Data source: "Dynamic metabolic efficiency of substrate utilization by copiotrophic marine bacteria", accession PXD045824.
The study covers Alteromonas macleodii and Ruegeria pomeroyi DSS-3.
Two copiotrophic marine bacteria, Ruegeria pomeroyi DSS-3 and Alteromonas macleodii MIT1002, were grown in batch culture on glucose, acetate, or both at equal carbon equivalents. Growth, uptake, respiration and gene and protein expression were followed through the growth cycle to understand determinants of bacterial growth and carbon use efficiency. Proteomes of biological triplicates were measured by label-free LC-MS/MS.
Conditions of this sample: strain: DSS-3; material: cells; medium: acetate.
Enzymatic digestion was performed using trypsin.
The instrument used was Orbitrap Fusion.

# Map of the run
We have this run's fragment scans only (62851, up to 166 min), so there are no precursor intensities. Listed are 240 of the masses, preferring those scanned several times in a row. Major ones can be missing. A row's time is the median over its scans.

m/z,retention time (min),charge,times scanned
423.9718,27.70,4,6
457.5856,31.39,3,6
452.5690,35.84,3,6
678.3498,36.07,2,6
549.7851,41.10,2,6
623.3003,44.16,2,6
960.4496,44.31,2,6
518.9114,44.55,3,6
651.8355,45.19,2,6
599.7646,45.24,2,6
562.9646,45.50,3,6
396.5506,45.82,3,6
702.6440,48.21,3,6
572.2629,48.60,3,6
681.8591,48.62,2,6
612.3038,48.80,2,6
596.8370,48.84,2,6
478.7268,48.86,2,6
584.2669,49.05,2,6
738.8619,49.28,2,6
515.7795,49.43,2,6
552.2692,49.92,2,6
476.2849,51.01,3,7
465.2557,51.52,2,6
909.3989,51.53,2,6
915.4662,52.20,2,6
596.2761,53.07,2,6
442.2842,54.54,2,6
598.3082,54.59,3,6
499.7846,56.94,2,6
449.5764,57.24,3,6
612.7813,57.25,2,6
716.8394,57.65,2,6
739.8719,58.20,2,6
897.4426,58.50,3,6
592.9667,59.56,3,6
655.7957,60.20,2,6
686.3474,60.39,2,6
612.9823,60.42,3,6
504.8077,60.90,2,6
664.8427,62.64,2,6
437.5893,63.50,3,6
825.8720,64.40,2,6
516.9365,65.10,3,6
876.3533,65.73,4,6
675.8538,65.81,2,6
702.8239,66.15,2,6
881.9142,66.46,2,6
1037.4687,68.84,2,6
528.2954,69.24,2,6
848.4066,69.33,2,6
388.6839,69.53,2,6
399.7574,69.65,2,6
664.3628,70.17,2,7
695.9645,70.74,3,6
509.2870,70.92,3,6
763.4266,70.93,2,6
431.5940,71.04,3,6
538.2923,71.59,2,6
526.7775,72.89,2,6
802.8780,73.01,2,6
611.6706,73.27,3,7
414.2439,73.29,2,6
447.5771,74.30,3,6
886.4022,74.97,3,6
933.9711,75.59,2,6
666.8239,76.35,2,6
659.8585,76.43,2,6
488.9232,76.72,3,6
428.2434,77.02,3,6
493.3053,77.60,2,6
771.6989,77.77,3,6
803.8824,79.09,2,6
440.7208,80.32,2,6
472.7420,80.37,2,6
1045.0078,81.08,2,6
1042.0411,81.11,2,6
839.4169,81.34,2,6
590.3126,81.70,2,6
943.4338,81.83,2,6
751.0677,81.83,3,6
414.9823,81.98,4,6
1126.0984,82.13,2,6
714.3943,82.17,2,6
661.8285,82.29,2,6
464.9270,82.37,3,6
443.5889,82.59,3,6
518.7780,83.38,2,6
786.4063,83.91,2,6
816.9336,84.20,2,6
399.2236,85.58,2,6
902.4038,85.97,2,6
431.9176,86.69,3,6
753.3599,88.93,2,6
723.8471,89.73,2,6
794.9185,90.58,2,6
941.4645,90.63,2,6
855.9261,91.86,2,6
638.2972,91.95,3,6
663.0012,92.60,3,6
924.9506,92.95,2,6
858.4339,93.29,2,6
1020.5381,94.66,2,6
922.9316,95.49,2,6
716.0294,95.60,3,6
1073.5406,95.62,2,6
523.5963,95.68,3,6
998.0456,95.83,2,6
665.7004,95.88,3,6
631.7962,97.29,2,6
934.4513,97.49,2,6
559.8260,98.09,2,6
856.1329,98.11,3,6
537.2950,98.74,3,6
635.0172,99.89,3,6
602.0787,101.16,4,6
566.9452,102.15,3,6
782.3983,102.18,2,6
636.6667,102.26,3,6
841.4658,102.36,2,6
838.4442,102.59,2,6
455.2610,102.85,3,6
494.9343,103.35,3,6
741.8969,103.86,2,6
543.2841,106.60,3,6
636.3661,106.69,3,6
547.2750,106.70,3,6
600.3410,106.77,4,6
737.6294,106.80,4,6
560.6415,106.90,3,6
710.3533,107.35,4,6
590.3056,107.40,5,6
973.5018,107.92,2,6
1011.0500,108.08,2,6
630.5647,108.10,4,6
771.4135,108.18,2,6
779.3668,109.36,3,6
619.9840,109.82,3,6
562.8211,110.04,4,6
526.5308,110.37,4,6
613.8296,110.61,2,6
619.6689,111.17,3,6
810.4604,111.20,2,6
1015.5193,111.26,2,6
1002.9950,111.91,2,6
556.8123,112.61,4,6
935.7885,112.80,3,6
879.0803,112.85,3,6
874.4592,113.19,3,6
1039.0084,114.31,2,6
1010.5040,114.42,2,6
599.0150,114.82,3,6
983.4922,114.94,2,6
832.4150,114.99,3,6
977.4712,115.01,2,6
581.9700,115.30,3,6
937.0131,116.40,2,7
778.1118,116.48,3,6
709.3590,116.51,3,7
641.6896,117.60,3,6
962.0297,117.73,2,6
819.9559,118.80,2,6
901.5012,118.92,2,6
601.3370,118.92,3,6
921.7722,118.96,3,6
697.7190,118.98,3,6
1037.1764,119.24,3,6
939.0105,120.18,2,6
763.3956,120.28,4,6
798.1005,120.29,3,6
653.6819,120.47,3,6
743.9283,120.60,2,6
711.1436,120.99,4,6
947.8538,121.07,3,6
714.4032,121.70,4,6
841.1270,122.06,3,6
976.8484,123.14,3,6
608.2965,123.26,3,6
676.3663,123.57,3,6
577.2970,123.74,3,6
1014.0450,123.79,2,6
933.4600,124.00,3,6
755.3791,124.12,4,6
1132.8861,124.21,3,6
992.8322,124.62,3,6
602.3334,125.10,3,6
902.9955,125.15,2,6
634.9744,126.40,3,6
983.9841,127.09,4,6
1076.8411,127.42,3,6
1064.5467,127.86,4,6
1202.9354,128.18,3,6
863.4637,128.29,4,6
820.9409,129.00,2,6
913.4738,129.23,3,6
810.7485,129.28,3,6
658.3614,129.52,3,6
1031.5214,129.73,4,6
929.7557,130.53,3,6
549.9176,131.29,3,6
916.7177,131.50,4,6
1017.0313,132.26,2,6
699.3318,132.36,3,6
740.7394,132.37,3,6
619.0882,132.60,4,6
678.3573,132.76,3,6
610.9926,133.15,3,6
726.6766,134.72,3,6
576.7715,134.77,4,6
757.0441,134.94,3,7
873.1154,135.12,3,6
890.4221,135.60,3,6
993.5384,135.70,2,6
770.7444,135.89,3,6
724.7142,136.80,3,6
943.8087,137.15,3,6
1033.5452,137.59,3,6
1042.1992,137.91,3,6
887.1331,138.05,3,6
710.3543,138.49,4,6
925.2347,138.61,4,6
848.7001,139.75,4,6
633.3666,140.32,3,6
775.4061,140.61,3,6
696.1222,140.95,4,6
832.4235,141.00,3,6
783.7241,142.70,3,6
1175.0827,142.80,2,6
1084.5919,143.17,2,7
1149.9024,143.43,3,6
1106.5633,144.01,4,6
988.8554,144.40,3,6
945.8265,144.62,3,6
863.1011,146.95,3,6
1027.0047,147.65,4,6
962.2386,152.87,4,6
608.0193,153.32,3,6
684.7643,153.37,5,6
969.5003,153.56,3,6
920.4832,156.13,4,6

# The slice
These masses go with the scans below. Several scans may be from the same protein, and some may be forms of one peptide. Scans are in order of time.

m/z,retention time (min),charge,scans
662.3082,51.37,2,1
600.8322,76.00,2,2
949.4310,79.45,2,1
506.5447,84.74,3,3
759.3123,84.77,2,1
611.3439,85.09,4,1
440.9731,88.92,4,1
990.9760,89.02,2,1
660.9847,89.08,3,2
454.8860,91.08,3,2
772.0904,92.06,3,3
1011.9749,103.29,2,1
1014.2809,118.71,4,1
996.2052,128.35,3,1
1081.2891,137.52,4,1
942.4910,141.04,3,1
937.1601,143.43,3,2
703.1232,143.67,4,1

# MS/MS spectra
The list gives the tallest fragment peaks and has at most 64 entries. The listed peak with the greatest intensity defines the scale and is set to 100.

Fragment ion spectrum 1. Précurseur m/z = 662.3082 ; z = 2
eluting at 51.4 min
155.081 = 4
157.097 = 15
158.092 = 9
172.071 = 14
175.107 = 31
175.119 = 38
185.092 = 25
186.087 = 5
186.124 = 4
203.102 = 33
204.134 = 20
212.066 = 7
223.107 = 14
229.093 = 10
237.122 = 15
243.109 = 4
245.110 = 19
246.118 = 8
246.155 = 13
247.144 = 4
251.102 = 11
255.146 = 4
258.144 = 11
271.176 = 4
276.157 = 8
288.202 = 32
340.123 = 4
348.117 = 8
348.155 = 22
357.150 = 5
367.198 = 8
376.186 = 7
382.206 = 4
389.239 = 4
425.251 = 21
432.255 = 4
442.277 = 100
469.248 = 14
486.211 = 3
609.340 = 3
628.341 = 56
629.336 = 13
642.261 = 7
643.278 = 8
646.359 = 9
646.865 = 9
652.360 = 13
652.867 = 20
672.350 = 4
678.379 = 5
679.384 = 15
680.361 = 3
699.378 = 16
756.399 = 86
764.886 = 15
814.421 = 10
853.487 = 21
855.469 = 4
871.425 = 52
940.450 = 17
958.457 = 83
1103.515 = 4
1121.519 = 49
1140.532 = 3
ID: TTYSDGAGEPGLR (90%)
Peak identities: 155.081 = int(PG), 158.092 = y1-NH3, 175.107 = a2, 175.119 = y1, 185.092 = b2-H2O, 186.087 = int(GAG), 203.102 = b2, 223.107 = int(YS-CO), 251.102 = int(YS), 271.176 = y2-NH3, 288.202 = y2, 348.155 = b3-H2O, 425.251 = y4-NH3, 442.277 = y4, 628.341 = y6, 699.378 = y7, 756.399 = y8, 871.425 = y9, 940.450 = y10-H2O, 958.457 = y10, 1103.515 = y11-H2O, 1121.519 = y11

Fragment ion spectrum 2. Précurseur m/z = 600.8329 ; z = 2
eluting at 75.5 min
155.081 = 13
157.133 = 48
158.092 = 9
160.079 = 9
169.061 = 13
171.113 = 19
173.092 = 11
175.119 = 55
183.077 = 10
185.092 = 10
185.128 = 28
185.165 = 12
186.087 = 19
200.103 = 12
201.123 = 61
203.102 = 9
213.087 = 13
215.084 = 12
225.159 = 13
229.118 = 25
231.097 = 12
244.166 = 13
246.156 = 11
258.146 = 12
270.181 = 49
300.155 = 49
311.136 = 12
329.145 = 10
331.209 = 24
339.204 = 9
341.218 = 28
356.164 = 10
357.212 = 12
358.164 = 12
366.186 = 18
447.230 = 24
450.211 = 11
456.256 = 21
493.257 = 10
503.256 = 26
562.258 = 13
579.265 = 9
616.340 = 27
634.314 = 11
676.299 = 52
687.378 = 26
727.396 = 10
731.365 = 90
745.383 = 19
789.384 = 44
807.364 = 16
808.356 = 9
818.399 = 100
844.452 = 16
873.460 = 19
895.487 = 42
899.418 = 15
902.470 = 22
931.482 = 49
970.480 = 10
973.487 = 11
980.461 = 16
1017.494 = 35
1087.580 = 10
ID: LGVISPSGLSDR (99%)
Peak identities: 158.092 = y1-NH3, 171.113 = b2, 175.119 = y1, 258.146 = int(SGL), 270.181 = b3, 329.145 = int(SPSG), 357.212 = int(GVIS), 366.186 = y7++, 634.314 = y6, 731.365 = y7, 818.399 = y8, 931.482 = y9, 1087.580 = y11
Likely co-fragmented peptide: ALDLLNDSNAR (2+), giving 185.128 = b2, 246.156 = y2, 300.155 = b3, 447.230 = y4, 562.258 = y5, 676.299 = y6, 789.384 = y7, 902.470 = y8, 1017.494 = y9

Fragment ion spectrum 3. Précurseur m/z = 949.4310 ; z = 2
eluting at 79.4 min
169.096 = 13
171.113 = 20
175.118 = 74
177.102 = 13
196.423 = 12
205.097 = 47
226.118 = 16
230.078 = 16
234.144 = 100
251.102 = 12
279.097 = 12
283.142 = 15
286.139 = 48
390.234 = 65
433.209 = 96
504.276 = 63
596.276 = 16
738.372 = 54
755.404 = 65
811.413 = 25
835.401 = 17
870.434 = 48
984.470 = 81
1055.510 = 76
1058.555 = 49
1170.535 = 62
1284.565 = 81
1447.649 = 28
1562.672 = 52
ID: no confident match

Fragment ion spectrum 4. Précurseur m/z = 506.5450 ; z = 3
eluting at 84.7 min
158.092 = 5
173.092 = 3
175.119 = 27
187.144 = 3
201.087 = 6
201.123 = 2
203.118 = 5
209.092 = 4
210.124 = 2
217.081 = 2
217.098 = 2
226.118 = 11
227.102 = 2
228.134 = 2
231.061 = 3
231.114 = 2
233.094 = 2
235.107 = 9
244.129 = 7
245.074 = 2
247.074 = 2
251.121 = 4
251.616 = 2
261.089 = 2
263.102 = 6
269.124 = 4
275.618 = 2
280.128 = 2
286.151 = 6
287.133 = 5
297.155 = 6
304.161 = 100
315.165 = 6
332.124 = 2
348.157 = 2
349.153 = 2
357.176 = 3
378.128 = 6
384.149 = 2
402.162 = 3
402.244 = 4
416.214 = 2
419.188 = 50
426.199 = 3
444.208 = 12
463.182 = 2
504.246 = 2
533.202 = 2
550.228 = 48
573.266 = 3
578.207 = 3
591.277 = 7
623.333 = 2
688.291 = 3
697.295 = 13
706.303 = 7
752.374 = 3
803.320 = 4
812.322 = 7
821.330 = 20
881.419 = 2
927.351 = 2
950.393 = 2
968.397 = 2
ID: DKAEFDDFMDER (99%)
Peak identities: 158.092 = y1-NH3, 173.092 = int(AE-CO), 175.119 = y1, 201.087 = int(AE), 226.118 = b2-H2O, 227.102 = b2-NH3, 231.061 = int(DD), 235.107 = int(FD-CO), 244.129 = b2, 247.074 = int(MD), 263.102 = int(FD), 275.618 = y4++, 286.151 = y2-H2O, 287.133 = y2-NH3, 297.155 = b3-H2O, 304.161 = y2, 315.165 = b3, 348.157 = int(AEF), 349.153 = y5++, 378.128 = int(FDD), 402.162 = y3-NH3, 416.214 = a4, 419.188 = y3, 426.199 = b4-H2O, 444.208 = b4, 463.182 = int(AEFD), 533.202 = y4-NH3, 550.228 = y4, 573.266 = b5-H2O, 591.277 = b5, 688.291 = b6-H2O, 697.295 = y5, 706.303 = b6, 803.320 = b7-H2O, 812.322 = y6, 821.330 = b7, 927.351 = y7, 950.393 = b8-H2O, 968.397 = b8

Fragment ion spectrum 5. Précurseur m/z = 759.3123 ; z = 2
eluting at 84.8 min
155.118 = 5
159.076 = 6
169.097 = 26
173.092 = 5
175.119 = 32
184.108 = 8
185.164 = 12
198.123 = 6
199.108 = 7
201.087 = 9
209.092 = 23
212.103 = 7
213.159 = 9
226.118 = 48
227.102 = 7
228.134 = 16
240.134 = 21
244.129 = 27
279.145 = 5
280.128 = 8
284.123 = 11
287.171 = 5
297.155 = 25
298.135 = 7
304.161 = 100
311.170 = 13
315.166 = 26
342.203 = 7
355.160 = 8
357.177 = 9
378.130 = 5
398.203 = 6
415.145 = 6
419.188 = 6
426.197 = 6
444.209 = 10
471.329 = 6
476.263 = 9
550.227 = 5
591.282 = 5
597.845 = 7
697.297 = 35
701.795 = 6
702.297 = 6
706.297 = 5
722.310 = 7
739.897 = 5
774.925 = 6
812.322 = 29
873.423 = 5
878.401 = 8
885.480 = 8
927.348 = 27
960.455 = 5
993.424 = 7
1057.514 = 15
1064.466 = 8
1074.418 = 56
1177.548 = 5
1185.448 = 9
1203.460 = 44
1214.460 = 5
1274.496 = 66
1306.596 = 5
The same neutral mass as scan 4, at another charge and at about the same time. Shared peaks include that scan's b6, y1, y2, y3, y4, y5, y6 and y7.
ID: DKAEFDDFMDER (99%)
Peak identities: 173.092 = int(AE-CO), 175.119 = y1, 201.087 = int(AE), 226.118 = b2-H2O, 227.102 = b2-NH3, 244.129 = b2, 287.171 = a3, 297.155 = b3-H2O, 304.161 = y2, 315.166 = b3, 378.130 = int(FDD), 419.188 = y3, 426.197 = b4-H2O, 444.209 = b4, 550.227 = y4, 591.282 = b5, 697.297 = y5, 701.795 = y11++, 702.297 = y11++ isotope, 706.297 = b6, 812.322 = y6, 927.348 = y7, 1074.418 = y8, 1185.448 = y9-H2O, 1203.460 = y9, 1214.460 = b10, 1274.496 = y10
Likely co-fragmented peptide: IVELADGVSEAEMR (2+), giving 213.159 = b2, 342.203 = b3, 722.310 = y6, 878.401 = y8, 993.424 = y9, 1064.466 = y10, 1177.548 = y11, 1306.596 = y12

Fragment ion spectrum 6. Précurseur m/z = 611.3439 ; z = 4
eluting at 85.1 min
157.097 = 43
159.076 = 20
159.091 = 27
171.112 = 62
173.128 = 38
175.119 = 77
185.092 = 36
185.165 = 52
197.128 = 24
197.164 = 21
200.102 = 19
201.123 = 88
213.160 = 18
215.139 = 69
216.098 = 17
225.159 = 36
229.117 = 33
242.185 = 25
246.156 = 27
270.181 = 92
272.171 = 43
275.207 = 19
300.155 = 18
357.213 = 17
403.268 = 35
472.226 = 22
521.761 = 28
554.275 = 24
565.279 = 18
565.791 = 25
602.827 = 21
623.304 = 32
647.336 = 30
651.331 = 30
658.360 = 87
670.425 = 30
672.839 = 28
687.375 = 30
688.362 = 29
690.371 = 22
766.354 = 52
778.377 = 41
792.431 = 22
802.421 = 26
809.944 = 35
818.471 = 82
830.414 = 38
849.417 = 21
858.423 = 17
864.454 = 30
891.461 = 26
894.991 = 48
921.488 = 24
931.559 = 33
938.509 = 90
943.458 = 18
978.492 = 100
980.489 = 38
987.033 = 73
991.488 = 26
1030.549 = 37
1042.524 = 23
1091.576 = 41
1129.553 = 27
Against scan 2, this peptide measures about 1241.70 Da heavier. The peaks in common include that scan's b2 and b3. Moved by the same mass, divided by the ion's charge: that scan's y7++ to 987.033 (y20++ here).
ID: LGVISPSGLSDRTEVIGGSTIGAKK (90%)
Peak identities: 171.112 = b2, 242.185 = a3, 270.181 = b3, 275.207 = y2, 357.213 = int(GVIS), 403.268 = y4, 658.360 = y20+++, 687.375 = y21+++, 809.944 = y16++, 818.471 = y9, 894.991 = y18++, 931.559 = y10, 938.509 = y19++, 987.033 = y20++, 1030.549 = y21++
Likely co-fragmented peptide: KLSLMELTER (2+), giving 175.119 = y1, 647.336 = y5, 778.377 = y6, 891.461 = y7, 978.492 = y8, 1091.576 = y9

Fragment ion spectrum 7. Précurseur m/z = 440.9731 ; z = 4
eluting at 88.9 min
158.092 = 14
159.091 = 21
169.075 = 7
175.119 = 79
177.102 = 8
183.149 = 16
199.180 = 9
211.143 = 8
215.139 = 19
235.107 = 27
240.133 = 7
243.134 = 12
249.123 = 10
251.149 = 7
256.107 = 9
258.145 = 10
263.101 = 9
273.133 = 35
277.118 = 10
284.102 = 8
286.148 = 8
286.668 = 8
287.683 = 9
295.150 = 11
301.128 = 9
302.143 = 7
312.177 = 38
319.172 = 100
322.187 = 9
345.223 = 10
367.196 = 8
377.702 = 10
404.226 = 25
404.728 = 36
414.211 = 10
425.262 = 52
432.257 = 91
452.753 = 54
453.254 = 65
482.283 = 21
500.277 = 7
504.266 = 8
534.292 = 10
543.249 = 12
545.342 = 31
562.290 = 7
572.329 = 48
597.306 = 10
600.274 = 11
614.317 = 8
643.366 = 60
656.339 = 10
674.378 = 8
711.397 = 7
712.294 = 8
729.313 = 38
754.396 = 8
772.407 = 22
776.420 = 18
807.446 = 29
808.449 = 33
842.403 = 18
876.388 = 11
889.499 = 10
ID: LEREQADFEAFLHR (99%)
Peak identities: 158.092 = y1-NH3, 175.119 = y1, 215.139 = a2, 243.134 = b2, 258.145 = y6+++, 286.668 = y4++, 295.150 = y2-NH3, 312.177 = y2, 322.187 = y5++, 377.702 = y6-H2O++, 425.262 = y3, 543.249 = int(EREQ), 572.329 = y4, 643.366 = y5, 656.339 = b5, 754.396 = y6-H2O, 772.407 = y6, 842.403 = b7
Likely co-fragmented peptide: NWLPPLDHVAR (3+), giving 301.128 = b2, 345.223 = y3, 414.211 = b3, 482.283 = y4, 597.306 = y5, 807.446 = y7

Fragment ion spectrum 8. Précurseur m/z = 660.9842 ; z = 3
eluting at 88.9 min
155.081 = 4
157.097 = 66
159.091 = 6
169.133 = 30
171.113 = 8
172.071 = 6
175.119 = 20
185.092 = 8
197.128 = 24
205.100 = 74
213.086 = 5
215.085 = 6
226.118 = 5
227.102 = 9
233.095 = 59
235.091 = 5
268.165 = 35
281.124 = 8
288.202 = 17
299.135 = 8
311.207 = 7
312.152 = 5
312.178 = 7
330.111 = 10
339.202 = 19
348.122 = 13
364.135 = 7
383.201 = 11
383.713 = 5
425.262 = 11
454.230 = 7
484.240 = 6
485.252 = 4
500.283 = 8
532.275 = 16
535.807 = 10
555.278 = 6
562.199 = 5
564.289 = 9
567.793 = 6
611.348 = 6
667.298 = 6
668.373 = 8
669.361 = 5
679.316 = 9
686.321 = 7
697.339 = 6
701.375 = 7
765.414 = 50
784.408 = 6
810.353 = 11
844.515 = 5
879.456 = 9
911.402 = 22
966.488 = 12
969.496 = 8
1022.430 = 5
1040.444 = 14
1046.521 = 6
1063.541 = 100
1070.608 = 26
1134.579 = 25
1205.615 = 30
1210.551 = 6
ID: TMMTDPVAAPSNPGWLHR (99%)
Peak identities: 155.081 = int(PG), 157.097 = int(PS-CO), 159.091 = imm W, 169.133 = int(PV-CO), 171.113 = int(VA), 175.119 = y1, 185.092 = int(PS), 197.128 = int(PV), 205.100 = a2, 213.086 = int(DP), 215.085 = b2-H2O, 233.095 = b2, 268.165 = int(PVA), 281.124 = int(PSN-H2O), 299.135 = int(PSN), 312.178 = y2, 330.111 = int(MTD-H2O), 339.202 = int(PVAA), 348.122 = int(MTD), 364.135 = b3, 425.262 = y3, 532.275 = y9++, 562.199 = b5-H2O, 567.793 = y10++, 701.375 = y13++, 765.414 = y6, 879.456 = y7, 966.488 = y8, 1046.521 = y9-NH3, 1063.541 = y9, 1134.579 = y10, 1205.615 = y11

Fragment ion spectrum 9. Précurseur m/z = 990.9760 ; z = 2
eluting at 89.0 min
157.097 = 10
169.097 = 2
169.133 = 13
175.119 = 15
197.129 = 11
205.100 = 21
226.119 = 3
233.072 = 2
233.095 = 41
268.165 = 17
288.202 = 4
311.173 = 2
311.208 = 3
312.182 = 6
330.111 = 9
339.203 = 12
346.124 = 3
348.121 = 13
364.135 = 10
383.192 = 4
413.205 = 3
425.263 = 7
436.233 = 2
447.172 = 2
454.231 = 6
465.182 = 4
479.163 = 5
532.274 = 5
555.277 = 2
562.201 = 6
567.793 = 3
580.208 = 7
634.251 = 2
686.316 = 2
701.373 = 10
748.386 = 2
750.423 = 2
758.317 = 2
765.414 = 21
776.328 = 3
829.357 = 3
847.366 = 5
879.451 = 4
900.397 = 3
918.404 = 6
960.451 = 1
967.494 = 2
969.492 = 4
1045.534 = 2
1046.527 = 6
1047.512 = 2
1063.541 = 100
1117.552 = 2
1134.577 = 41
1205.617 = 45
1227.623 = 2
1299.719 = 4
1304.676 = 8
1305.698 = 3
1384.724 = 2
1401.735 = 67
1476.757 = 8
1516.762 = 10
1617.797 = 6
Same neutral mass as scan 8, in a different charge state and at about the same time. Shared peaks include scan 8's y6, y7, y9, y9++, y10, y10++, y11 and y13++.
ID: TMMTDPVAAPSNPGWLHR (99%)
Peak identities: 169.097 = int(AP), 169.133 = int(PV-CO), 175.119 = y1, 197.129 = int(PV), 205.100 = a2, 233.095 = b2, 268.165 = int(PVA), 330.111 = int(MTD-H2O), 339.203 = int(PVAA), 346.124 = b3-H2O, 348.121 = int(MTD), 364.135 = b3, 383.192 = int(DPVA), 413.205 = int(TDPV), 425.263 = y3, 447.172 = b4-H2O, 465.182 = b4, 479.163 = int(MMTD), 532.274 = y9++, 562.201 = b5-H2O, 567.793 = y10++, 580.208 = b5, 701.373 = y13++, 748.386 = y6-NH3, 758.317 = b7-H2O, 765.414 = y6, 776.328 = b7, 829.357 = b8-H2O, 847.366 = b8, 879.451 = y7, 900.397 = b9-H2O, 918.404 = b9, 1045.534 = y9-H2O, 1063.541 = y9, 1117.552 = y10-NH3, 1134.577 = y10, 1205.617 = y11, 1304.676 = y12, 1401.735 = y13, 1516.762 = y14, 1617.797 = y15

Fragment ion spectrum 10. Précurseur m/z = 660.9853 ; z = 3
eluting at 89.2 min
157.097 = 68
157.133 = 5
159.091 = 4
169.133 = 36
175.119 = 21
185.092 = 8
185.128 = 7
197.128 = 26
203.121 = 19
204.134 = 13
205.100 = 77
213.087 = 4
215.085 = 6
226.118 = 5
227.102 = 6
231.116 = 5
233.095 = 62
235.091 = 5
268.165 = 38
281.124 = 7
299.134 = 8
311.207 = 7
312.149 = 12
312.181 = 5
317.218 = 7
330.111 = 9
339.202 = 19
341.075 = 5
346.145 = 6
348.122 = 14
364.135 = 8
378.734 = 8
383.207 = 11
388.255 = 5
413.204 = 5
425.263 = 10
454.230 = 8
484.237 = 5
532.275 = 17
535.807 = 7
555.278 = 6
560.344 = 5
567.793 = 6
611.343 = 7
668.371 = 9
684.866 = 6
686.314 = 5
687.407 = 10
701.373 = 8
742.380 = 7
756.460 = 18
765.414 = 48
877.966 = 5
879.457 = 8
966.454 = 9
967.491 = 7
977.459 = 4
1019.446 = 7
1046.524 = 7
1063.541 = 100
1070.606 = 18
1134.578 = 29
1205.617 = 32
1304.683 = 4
The same precursor as scan 8 and at about the same time. The peaks in common include that scan's y6, y7, y9, y9++, y10, y10++, y11 and y13++.
ID: TMMTDPVAAPSNPGWLHR (99%)
Peak identities: 157.097 = int(PS-CO), 159.091 = imm W, 169.133 = int(PV-CO), 175.119 = y1, 185.092 = int(PS), 197.128 = int(PV), 205.100 = a2, 213.087 = int(DP), 215.085 = b2-H2O, 233.095 = b2, 268.165 = int(PVA), 281.124 = int(PSN-H2O), 299.134 = int(PSN), 312.181 = y2, 330.111 = int(MTD-H2O), 339.202 = int(PVAA), 348.122 = int(MTD), 364.135 = b3, 383.207 = y6++, 413.204 = int(TDPV), 425.263 = y3, 532.275 = y9++, 567.793 = y10++, 611.343 = y4, 701.373 = y13++, 765.414 = y6, 879.457 = y7, 1046.524 = y9-NH3, 1063.541 = y9, 1134.578 = y10, 1205.617 = y11, 1304.683 = y12

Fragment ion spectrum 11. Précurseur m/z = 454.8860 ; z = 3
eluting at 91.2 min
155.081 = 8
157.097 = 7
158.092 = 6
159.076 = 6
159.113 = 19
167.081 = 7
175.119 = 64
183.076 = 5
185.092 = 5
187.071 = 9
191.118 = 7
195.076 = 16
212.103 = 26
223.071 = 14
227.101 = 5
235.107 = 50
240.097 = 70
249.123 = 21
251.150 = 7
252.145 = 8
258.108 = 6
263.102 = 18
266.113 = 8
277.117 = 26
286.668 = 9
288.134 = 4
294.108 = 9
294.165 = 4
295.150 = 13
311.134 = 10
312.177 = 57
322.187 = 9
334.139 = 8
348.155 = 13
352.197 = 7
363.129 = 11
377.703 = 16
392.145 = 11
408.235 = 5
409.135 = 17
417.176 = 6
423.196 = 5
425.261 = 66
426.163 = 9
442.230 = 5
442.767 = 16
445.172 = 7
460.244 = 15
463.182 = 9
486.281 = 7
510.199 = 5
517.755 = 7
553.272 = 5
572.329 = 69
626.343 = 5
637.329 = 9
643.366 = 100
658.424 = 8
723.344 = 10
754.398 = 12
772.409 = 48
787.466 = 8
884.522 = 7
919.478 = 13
Compared with scan 7, this peptide measures about 398.23 Da lighter. The peaks in common include that scan's y1, y2, y3, y4, y4++, y5, y5++ and y6. Shifted by that mass: that scan's b5 to 258.108 (b2 here).
ID: EQADFEAFLHR (99%)
Peak identities: 158.092 = y1-NH3, 159.076 = int(AD-CO), 175.119 = y1, 187.071 = int(AD), 235.107 = int(DF-CO), 240.097 = b2-H2O, 249.123 = int(FE-CO), 251.150 = int(LH), 258.108 = b2, 263.102 = int(DF), 277.117 = int(FE), 286.668 = y4++, 294.165 = y2-H2O, 295.150 = y2-NH3, 311.134 = b3-H2O, 312.177 = y2, 322.187 = y5++, 334.139 = int(ADF), 348.155 = int(FEA), 377.703 = y6-H2O++, 392.145 = int(DFE), 408.235 = y3-NH3, 425.261 = y3, 426.163 = b4-H2O, 460.244 = y7++, 463.182 = int(ADFE), 517.755 = y8++, 553.272 = y9++, 572.329 = y4, 626.343 = y5-NH3, 643.366 = y5, 754.398 = y6-H2O, 772.409 = y6, 919.478 = y7

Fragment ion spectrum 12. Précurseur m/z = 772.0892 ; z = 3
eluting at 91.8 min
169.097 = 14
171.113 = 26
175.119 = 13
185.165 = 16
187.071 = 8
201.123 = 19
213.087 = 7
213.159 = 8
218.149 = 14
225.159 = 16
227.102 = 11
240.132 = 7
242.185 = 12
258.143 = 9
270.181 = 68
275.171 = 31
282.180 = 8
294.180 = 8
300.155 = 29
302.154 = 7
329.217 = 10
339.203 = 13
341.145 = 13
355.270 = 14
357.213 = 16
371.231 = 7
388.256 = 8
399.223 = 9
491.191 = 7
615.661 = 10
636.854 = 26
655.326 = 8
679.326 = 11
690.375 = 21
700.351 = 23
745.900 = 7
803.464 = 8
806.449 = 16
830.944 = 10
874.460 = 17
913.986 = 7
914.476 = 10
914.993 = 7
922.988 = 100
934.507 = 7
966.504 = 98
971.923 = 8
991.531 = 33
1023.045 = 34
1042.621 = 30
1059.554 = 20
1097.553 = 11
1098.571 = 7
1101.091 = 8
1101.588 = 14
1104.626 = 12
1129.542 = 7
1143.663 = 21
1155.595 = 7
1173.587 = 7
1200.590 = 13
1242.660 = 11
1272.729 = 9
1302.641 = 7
Relative to scan 6, the neutral mass is about 128.10 Da lighter. Recurring here: that scan's b2 and b3. Shifted by that mass, divided by the ion's charge: scan 6's y4 to 275.171 (y3 here), y9 to 690.375 (y8 here), y10 to 803.464 (y9 here), y16++ to 745.900 (y15++ here), y18++ to 830.944 (y17++ here).
ID: LGVISPSGLSDRTEVIGGSTIGAK (99%)
Peak identities: 171.113 = b2, 185.165 = int(VI-CO), 201.123 = y2-NH3, 213.159 = int(VI), 218.149 = y2, 242.185 = a3, 258.143 = y3-NH3, 270.181 = b3, 275.171 = y3, 357.213 = int(GVIS), 371.231 = y4-NH3, 388.256 = y4, 399.223 = int(EVIG), 690.375 = y8, 745.900 = y15++, 803.464 = y9, 830.944 = y17++, 874.460 = y18++, 913.986 = y19-H2O++, 914.476 = y19-NH3++, 922.988 = y19++, 966.504 = y20++, 1023.045 = y21++, 1101.091 = y23++, 1101.588 = y23++ isotope

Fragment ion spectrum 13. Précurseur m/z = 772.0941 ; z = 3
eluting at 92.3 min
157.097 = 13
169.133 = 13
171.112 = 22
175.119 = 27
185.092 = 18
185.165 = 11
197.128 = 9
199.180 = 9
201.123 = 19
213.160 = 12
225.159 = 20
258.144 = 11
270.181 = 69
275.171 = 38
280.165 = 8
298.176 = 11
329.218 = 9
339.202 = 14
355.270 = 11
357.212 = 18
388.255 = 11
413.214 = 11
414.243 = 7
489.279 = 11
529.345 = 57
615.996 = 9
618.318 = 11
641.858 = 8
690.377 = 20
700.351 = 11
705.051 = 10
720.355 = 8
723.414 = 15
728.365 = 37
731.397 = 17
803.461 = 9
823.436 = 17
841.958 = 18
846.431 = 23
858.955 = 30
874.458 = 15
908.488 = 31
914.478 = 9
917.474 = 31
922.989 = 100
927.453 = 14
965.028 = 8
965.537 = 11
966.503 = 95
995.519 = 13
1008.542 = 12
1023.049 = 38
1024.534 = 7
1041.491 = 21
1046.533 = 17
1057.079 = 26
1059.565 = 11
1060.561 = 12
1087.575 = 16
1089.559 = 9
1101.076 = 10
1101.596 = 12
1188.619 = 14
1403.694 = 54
Same precursor as scan 12. The peaks in common include that scan's y3, y4, y8, y9, y18++, y19++, y20++ and y21++.
ID: LGVISPSGLSDRTEVIGGSTIGAK (90%)
Peak identities: 171.112 = b2, 201.123 = y2-NH3, 258.144 = y3-NH3, 270.181 = b3, 275.171 = y3, 280.165 = int(ISP-H2O), 298.176 = int(ISP), 357.212 = int(GVIS), 388.255 = y4, 690.377 = y8, 803.461 = y9, 874.458 = y18++, 914.478 = y19-NH3++, 922.989 = y19++, 966.503 = y20++, 1008.542 = b11-H2O, 1023.049 = y21++
Likely co-fragmented peptide: RSAVAQDPVAQTGLADLESVQR (3+), giving 175.119 = y1, 414.243 = b4, 489.279 = y4, 618.318 = y5, 728.365 = b7, 846.431 = y7, 995.519 = b10, 1087.575 = y10, 1188.619 = y11

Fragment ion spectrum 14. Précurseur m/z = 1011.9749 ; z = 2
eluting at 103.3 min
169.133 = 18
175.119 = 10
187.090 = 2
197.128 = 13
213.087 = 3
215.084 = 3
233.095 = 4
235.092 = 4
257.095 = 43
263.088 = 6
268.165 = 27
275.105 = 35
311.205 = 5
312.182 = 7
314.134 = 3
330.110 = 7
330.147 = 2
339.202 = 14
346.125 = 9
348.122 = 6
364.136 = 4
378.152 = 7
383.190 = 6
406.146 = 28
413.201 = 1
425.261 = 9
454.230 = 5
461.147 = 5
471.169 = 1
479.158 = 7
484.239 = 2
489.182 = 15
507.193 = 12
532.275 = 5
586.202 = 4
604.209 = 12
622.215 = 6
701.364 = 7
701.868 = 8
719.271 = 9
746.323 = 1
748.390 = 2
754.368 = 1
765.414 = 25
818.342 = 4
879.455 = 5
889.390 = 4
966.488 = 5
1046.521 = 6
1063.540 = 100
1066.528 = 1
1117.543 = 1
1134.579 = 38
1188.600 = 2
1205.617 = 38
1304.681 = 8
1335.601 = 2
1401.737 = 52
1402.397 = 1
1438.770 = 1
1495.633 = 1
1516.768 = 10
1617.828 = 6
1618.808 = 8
Against scan 9, the neutral mass is about 42.00 Da heavier. Shared peaks include that scan's y7, y9, y9++, y10, y11, y12, y13 and y14. Shifted by that mass: scan 9's b4 to 507.193, b5 to 622.215, b7 to 818.342.
ID: (+42.01)-TMMTDPVAAPSNPGWLHR (99%)
Peak identities: 169.133 = int(PV-CO), 175.119 = y1, 197.128 = int(PV), 213.087 = int(DP), 215.084 = int(MT-H2O), 233.095 = int(MT), 235.092 = int(MM-CO), 257.095 = b2-H2O, 263.088 = int(MM), 268.165 = int(PVA), 275.105 = b2, 314.134 = int(TDP), 330.110 = int(MTD-H2O), 339.202 = int(PVAA), 346.125 = int(MMT-H2O), 348.122 = int(MTD), 364.136 = int(MMT), 378.152 = a3, 383.190 = int(DPVA), 406.146 = b3, 413.201 = int(TDPV), 425.261 = y3, 479.158 = int(MMTD), 489.182 = b4-H2O, 507.193 = b4, 532.275 = y9++, 604.209 = b5-H2O, 622.215 = b5, 719.271 = b6, 748.390 = y6-NH3, 765.414 = y6, 818.342 = b7, 879.455 = y7, 966.488 = y8, 1046.521 = y9-NH3, 1063.540 = y9, 1117.543 = y10-NH3, 1134.579 = y10, 1188.600 = y11-NH3, 1205.617 = y11, 1304.681 = y12, 1401.737 = y13, 1516.768 = y14

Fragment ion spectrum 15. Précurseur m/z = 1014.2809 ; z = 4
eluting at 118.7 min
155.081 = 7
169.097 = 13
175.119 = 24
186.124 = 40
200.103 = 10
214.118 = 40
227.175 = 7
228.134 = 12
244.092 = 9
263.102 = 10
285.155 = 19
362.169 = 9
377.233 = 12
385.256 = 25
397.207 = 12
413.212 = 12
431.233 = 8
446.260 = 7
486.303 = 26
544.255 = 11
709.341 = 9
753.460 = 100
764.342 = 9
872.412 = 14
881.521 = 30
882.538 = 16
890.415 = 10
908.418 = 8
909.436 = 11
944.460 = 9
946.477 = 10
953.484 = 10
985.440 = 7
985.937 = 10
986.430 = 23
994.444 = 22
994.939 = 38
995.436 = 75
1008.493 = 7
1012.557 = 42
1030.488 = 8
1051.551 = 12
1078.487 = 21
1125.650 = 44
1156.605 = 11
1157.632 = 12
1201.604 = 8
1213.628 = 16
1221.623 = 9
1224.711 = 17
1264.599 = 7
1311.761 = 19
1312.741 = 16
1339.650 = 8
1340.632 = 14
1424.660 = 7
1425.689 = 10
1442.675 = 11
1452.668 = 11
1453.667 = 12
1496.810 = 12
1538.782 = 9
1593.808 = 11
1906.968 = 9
ID: NVAQMGYIQFQTRPVTAPAIDQQGQSVLMQPGLTPLR (90%)
Peak identities: 155.081 = int(PG), 169.097 = int(AP), 175.119 = y1, 186.124 = a2, 200.103 = int(AQ), 214.118 = b2, 244.092 = int(DQ), 285.155 = b3, 377.233 = y7++, 385.256 = y3, 397.207 = int(PAID), 413.212 = b4, 431.233 = int(SVLM), 486.303 = y4, 544.255 = b5, 753.460 = y7, 764.342 = b7, 881.521 = y8, 953.484 = b17++, 1012.557 = y9, 1125.650 = y10, 1224.711 = y11

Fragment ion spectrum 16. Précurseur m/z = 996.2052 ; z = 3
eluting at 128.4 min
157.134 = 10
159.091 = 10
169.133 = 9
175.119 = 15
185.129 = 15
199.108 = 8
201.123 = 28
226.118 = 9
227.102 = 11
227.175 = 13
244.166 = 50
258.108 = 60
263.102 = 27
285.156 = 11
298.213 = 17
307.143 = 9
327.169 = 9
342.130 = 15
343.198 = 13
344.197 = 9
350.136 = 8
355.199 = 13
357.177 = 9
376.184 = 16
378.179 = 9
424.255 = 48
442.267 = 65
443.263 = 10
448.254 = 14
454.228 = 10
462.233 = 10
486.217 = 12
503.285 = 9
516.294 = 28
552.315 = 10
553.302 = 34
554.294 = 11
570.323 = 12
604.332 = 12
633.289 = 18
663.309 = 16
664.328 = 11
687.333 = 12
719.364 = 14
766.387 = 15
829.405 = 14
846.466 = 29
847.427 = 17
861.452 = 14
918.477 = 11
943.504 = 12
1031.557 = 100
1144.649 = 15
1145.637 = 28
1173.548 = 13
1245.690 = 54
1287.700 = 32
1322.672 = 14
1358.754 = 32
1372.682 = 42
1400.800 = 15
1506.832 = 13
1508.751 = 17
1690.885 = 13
ID: AILLTTPHNPTGAILTPEDIAAIGDLAC(+57.02)K (90%)
Peak identities: 157.134 = a2, 185.129 = b2, 298.213 = b3, 307.143 = y2, 327.169 = int(PTGA), 342.130 = int(PED), 343.198 = int(TGAI), 357.177 = int(AIGD), 378.179 = y3, 424.255 = b8++, 663.309 = y6, 847.427 = y8, 918.477 = y9, 1031.557 = y10, 1287.700 = b13, 1372.682 = y13, 1400.800 = b14
Likely co-fragmented peptide: AADIDFLTIGQYLQPTPK (2+), giving 244.166 = y2, 258.108 = b3, 442.267 = y4, 486.217 = b5, 570.323 = y5, 633.289 = b6, 1245.690 = y11

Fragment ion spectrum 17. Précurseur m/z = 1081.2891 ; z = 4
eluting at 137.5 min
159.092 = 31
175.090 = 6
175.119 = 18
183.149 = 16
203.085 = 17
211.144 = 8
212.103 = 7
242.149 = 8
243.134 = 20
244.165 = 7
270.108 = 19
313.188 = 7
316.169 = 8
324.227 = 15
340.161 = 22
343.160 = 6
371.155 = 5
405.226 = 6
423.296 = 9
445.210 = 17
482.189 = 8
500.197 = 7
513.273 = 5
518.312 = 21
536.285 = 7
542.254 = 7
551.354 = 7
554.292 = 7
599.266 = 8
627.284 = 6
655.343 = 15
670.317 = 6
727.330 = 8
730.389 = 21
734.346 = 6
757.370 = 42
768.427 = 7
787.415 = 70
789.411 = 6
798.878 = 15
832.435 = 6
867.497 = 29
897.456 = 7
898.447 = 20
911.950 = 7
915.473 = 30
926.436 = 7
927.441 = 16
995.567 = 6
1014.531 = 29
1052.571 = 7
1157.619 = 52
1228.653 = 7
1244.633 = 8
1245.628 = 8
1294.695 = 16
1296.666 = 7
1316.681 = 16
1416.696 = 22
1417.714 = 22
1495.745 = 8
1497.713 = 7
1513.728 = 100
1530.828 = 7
ID: no reliable match
Seems to contain ions of: AMLEPILVQGIEPGGQLTTTTEVENWPGDTEVQGPDLMVR (4+), giving 175.119 = y1, 203.085 = b2, 316.169 = b3, 405.226 = y3, 445.210 = b4, 518.312 = y4, 730.389 = y6, 768.427 = b7, 787.415 = y7, 867.497 = b8, 915.473 = y8, 1244.633 = y11, 1513.728 = y14

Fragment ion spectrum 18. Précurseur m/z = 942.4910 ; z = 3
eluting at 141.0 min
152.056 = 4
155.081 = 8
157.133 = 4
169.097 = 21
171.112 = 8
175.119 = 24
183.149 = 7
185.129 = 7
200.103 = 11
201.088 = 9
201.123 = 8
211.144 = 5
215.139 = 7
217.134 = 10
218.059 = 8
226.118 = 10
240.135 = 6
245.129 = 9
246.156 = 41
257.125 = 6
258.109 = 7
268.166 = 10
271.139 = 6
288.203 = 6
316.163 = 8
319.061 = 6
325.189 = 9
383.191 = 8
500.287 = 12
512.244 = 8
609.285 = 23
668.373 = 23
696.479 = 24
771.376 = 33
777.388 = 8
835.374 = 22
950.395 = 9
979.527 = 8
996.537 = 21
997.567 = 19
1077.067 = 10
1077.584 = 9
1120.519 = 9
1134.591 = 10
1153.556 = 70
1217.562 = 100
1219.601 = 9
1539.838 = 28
ID: AQANALVSQLPFAALLPAVDGAAM(+15.99)GADAR (90%)
Peak identities: 157.133 = int(AL-CO), 169.097 = int(PA), 171.112 = int(AV), 175.119 = y1, 183.149 = int(LP-CO), 185.129 = int(AL), 200.103 = b2, 211.144 = int(LP), 245.129 = y5++, 246.156 = y2, 257.125 = int(ANA), 258.109 = int(ADA), 268.166 = int(PAV), 271.139 = b3, 316.163 = int(PFA), 383.191 = int(PAVD), 500.287 = int(PFAAL), 609.285 = y13++, 668.373 = b7, 771.376 = y9-CH4SO, 835.374 = y9, 950.395 = y10, 979.527 = b10-NH3, 996.537 = b10, 1120.519 = y12, 1153.556 = y13-CH4SO, 1217.562 = y13

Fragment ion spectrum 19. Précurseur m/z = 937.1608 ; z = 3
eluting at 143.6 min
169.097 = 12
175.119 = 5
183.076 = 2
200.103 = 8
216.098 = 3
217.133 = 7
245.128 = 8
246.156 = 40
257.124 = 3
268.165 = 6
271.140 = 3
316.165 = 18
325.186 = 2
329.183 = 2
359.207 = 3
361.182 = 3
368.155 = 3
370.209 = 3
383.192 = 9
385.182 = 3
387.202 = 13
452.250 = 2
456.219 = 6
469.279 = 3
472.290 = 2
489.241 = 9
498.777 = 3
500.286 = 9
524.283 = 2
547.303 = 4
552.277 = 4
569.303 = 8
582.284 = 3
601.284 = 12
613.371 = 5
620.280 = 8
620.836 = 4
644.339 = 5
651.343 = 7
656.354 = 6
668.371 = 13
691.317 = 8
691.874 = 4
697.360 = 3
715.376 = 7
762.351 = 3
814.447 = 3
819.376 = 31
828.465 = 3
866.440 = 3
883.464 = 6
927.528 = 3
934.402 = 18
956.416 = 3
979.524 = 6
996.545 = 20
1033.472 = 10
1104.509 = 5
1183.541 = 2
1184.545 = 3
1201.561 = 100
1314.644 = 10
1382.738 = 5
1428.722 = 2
Against scan 18, this peptide measures about 15.99 Da lighter. Recurring here: scan 18's b2, b3, b7, b10, y1 and y2. Moved by the same mass, divided by the ion's charge: that scan's y9 to 819.376, y10 to 934.402, y12 to 1104.509, y13 to 1201.561, y13++ to 601.284.
ID: AQANALVSQLPFAALLPAVDGAAMGADAR (99%)
Peak identities: 169.097 = int(PA), 175.119 = y1, 183.076 = b2-NH3, 200.103 = b2, 216.098 = int(SQ), 217.133 = int(PF-CO), 245.128 = int(PF), 246.156 = y2, 257.124 = int(ANA), 268.165 = int(PAV), 271.140 = b3, 316.165 = int(PFA), 329.183 = int(SQL), 361.182 = y3, 368.155 = b4-NH3, 370.209 = int(ANAL), 383.192 = int(PAVD), 385.182 = b4, 387.202 = int(PFAA), 456.219 = b5, 489.241 = y5, 500.286 = int(PFAAL), 552.277 = b6-NH3, 569.303 = b6, 601.284 = y13++, 613.371 = int(PFAALL), 620.280 = y6, 651.343 = b7-NH3, 668.371 = b7, 691.317 = y7, 762.351 = y8, 819.376 = y9, 866.440 = b9-NH3, 883.464 = b9, 934.402 = y10, 979.524 = b10-NH3, 996.545 = b10, 1033.472 = y11, 1104.509 = y12, 1183.541 = y13-H2O, 1184.545 = y13-NH3, 1201.561 = y13, 1314.644 = y14, 1382.738 = b14

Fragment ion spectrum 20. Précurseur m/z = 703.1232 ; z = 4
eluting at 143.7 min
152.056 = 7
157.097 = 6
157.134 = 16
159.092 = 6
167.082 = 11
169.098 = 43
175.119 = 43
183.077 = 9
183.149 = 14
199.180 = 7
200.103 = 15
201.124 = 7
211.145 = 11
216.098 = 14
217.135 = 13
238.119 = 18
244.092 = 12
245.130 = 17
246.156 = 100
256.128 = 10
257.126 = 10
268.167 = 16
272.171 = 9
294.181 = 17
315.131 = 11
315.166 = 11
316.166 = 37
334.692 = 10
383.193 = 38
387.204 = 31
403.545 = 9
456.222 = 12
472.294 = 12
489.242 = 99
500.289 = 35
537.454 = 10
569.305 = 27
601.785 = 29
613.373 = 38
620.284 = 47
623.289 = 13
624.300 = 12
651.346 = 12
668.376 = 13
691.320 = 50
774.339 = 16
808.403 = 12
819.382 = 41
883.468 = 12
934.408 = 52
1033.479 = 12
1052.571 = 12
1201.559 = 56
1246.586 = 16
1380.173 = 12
Same neutral mass as scan 19, in a different charge state and at about the same time. The peaks in common include that scan's y2, y5, y6, y7, y9, y10, y11 and y13.
ID: AQANALVSQLPFAALLPAVDGAAMGADAR (99%)
Peak identities: 169.098 = int(PA), 175.119 = y1, 183.077 = b2-NH3, 183.149 = int(LP-CO), 200.103 = b2, 211.145 = int(LP), 216.098 = int(SQ), 217.135 = int(PF-CO), 244.092 = int(DGA), 245.130 = int(PF), 246.156 = y2, 257.126 = int(ANA), 268.167 = int(PAV), 315.131 = int(DGAA), 315.166 = int(VSQ), 316.166 = int(PFA), 383.193 = int(PAVD), 387.204 = int(PFAA), 456.222 = b5, 489.242 = y5, 500.289 = int(PFAAL), 569.305 = b6, 613.373 = int(PFAALL), 620.284 = y6, 651.346 = b7-NH3, 668.376 = b7, 691.320 = y7, 819.382 = y9, 883.468 = b9, 934.408 = y10, 1033.479 = y11, 1201.559 = y13

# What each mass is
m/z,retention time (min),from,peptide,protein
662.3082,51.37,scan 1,TTYSDGAGEPGLR,aspartate transaminase (Q5LLG1)
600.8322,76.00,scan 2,LGVISPSGLSDR,"Glycosyl transferase, family 25 (Q5LN27)"
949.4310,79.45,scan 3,unknown,-
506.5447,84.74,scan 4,DKAEFDDFMDER,DUF2852 domain-containing protein (Q5LQC5)
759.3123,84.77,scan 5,DKAEFDDFMDER,DUF2852 domain-containing protein (Q5LQC5)
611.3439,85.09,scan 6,LGVISPSGLSDRTEVIGGSTIGAKK,"Glycosyl transferase, family 25 (Q5LN27)"
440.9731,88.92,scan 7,LEREQADFEAFLHR,DUF2852 domain-containing protein (Q5LQC5)
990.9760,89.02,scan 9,TMMTDPVAAPSNPGWLHR,DUF2852 domain-containing protein (Q5LQC5)
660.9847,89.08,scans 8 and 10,TMMTDPVAAPSNPGWLHR,DUF2852 domain-containing protein (Q5LQC5)
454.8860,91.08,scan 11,EQADFEAFLHR,DUF2852 domain-containing protein (Q5LQC5)
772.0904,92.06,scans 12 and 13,LGVISPSGLSDRTEVIGGSTIGAK,"Glycosyl transferase, family 25 (Q5LN27)"
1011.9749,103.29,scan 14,(+42.01)-TMMTDPVAAPSNPGWLHR,DUF2852 domain-containing protein (Q5LQC5)
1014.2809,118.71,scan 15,NVAQMGYIQFQTRPVTAPAIDQQGQSVLMQPGLTPLR,"Glycosyl transferase, family 25 (Q5LN27)"
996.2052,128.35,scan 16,AILLTTPHNPTGAILTPEDIAAIGDLAC(+57.02)K,aspartate transaminase (Q5LLG1)
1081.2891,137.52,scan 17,unknown,-
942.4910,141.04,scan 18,AQANALVSQLPFAALLPAVDGAAM(+15.99)GADAR,"Glycosyl transferase, family 25 (Q5LN27)"
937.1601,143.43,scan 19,AQANALVSQLPFAALLPAVDGAAMGADAR,"Glycosyl transferase, family 25 (Q5LN27)"
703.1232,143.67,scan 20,AQANALVSQLPFAALLPAVDGAAMGADAR,"Glycosyl transferase, family 25 (Q5LN27)"

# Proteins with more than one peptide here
- Scans 1 and 16: 2 peptides of aspartate transaminase (SPOA0066, Q5LLG1). These scans cover residues 63-75 and 168-196 of its 395 residues.
- Scans 2, 6, 12, 13, 15, 18, 19 and 20: 5 peptides of Glycosyl transferase, family 25 (SPO3385, Q5LN27). These scans cover residues 55-83, 149-185 and 224-248 of its 273 residues.
- Scans 4, 5, 7, 8, 9, 10, 11 and 14: 4 peptides of DUF2852 domain-containing protein (SPO2567, Q5LQC5). These scans cover residues 2-19, 98-111 and 117-128 of its 149 residues.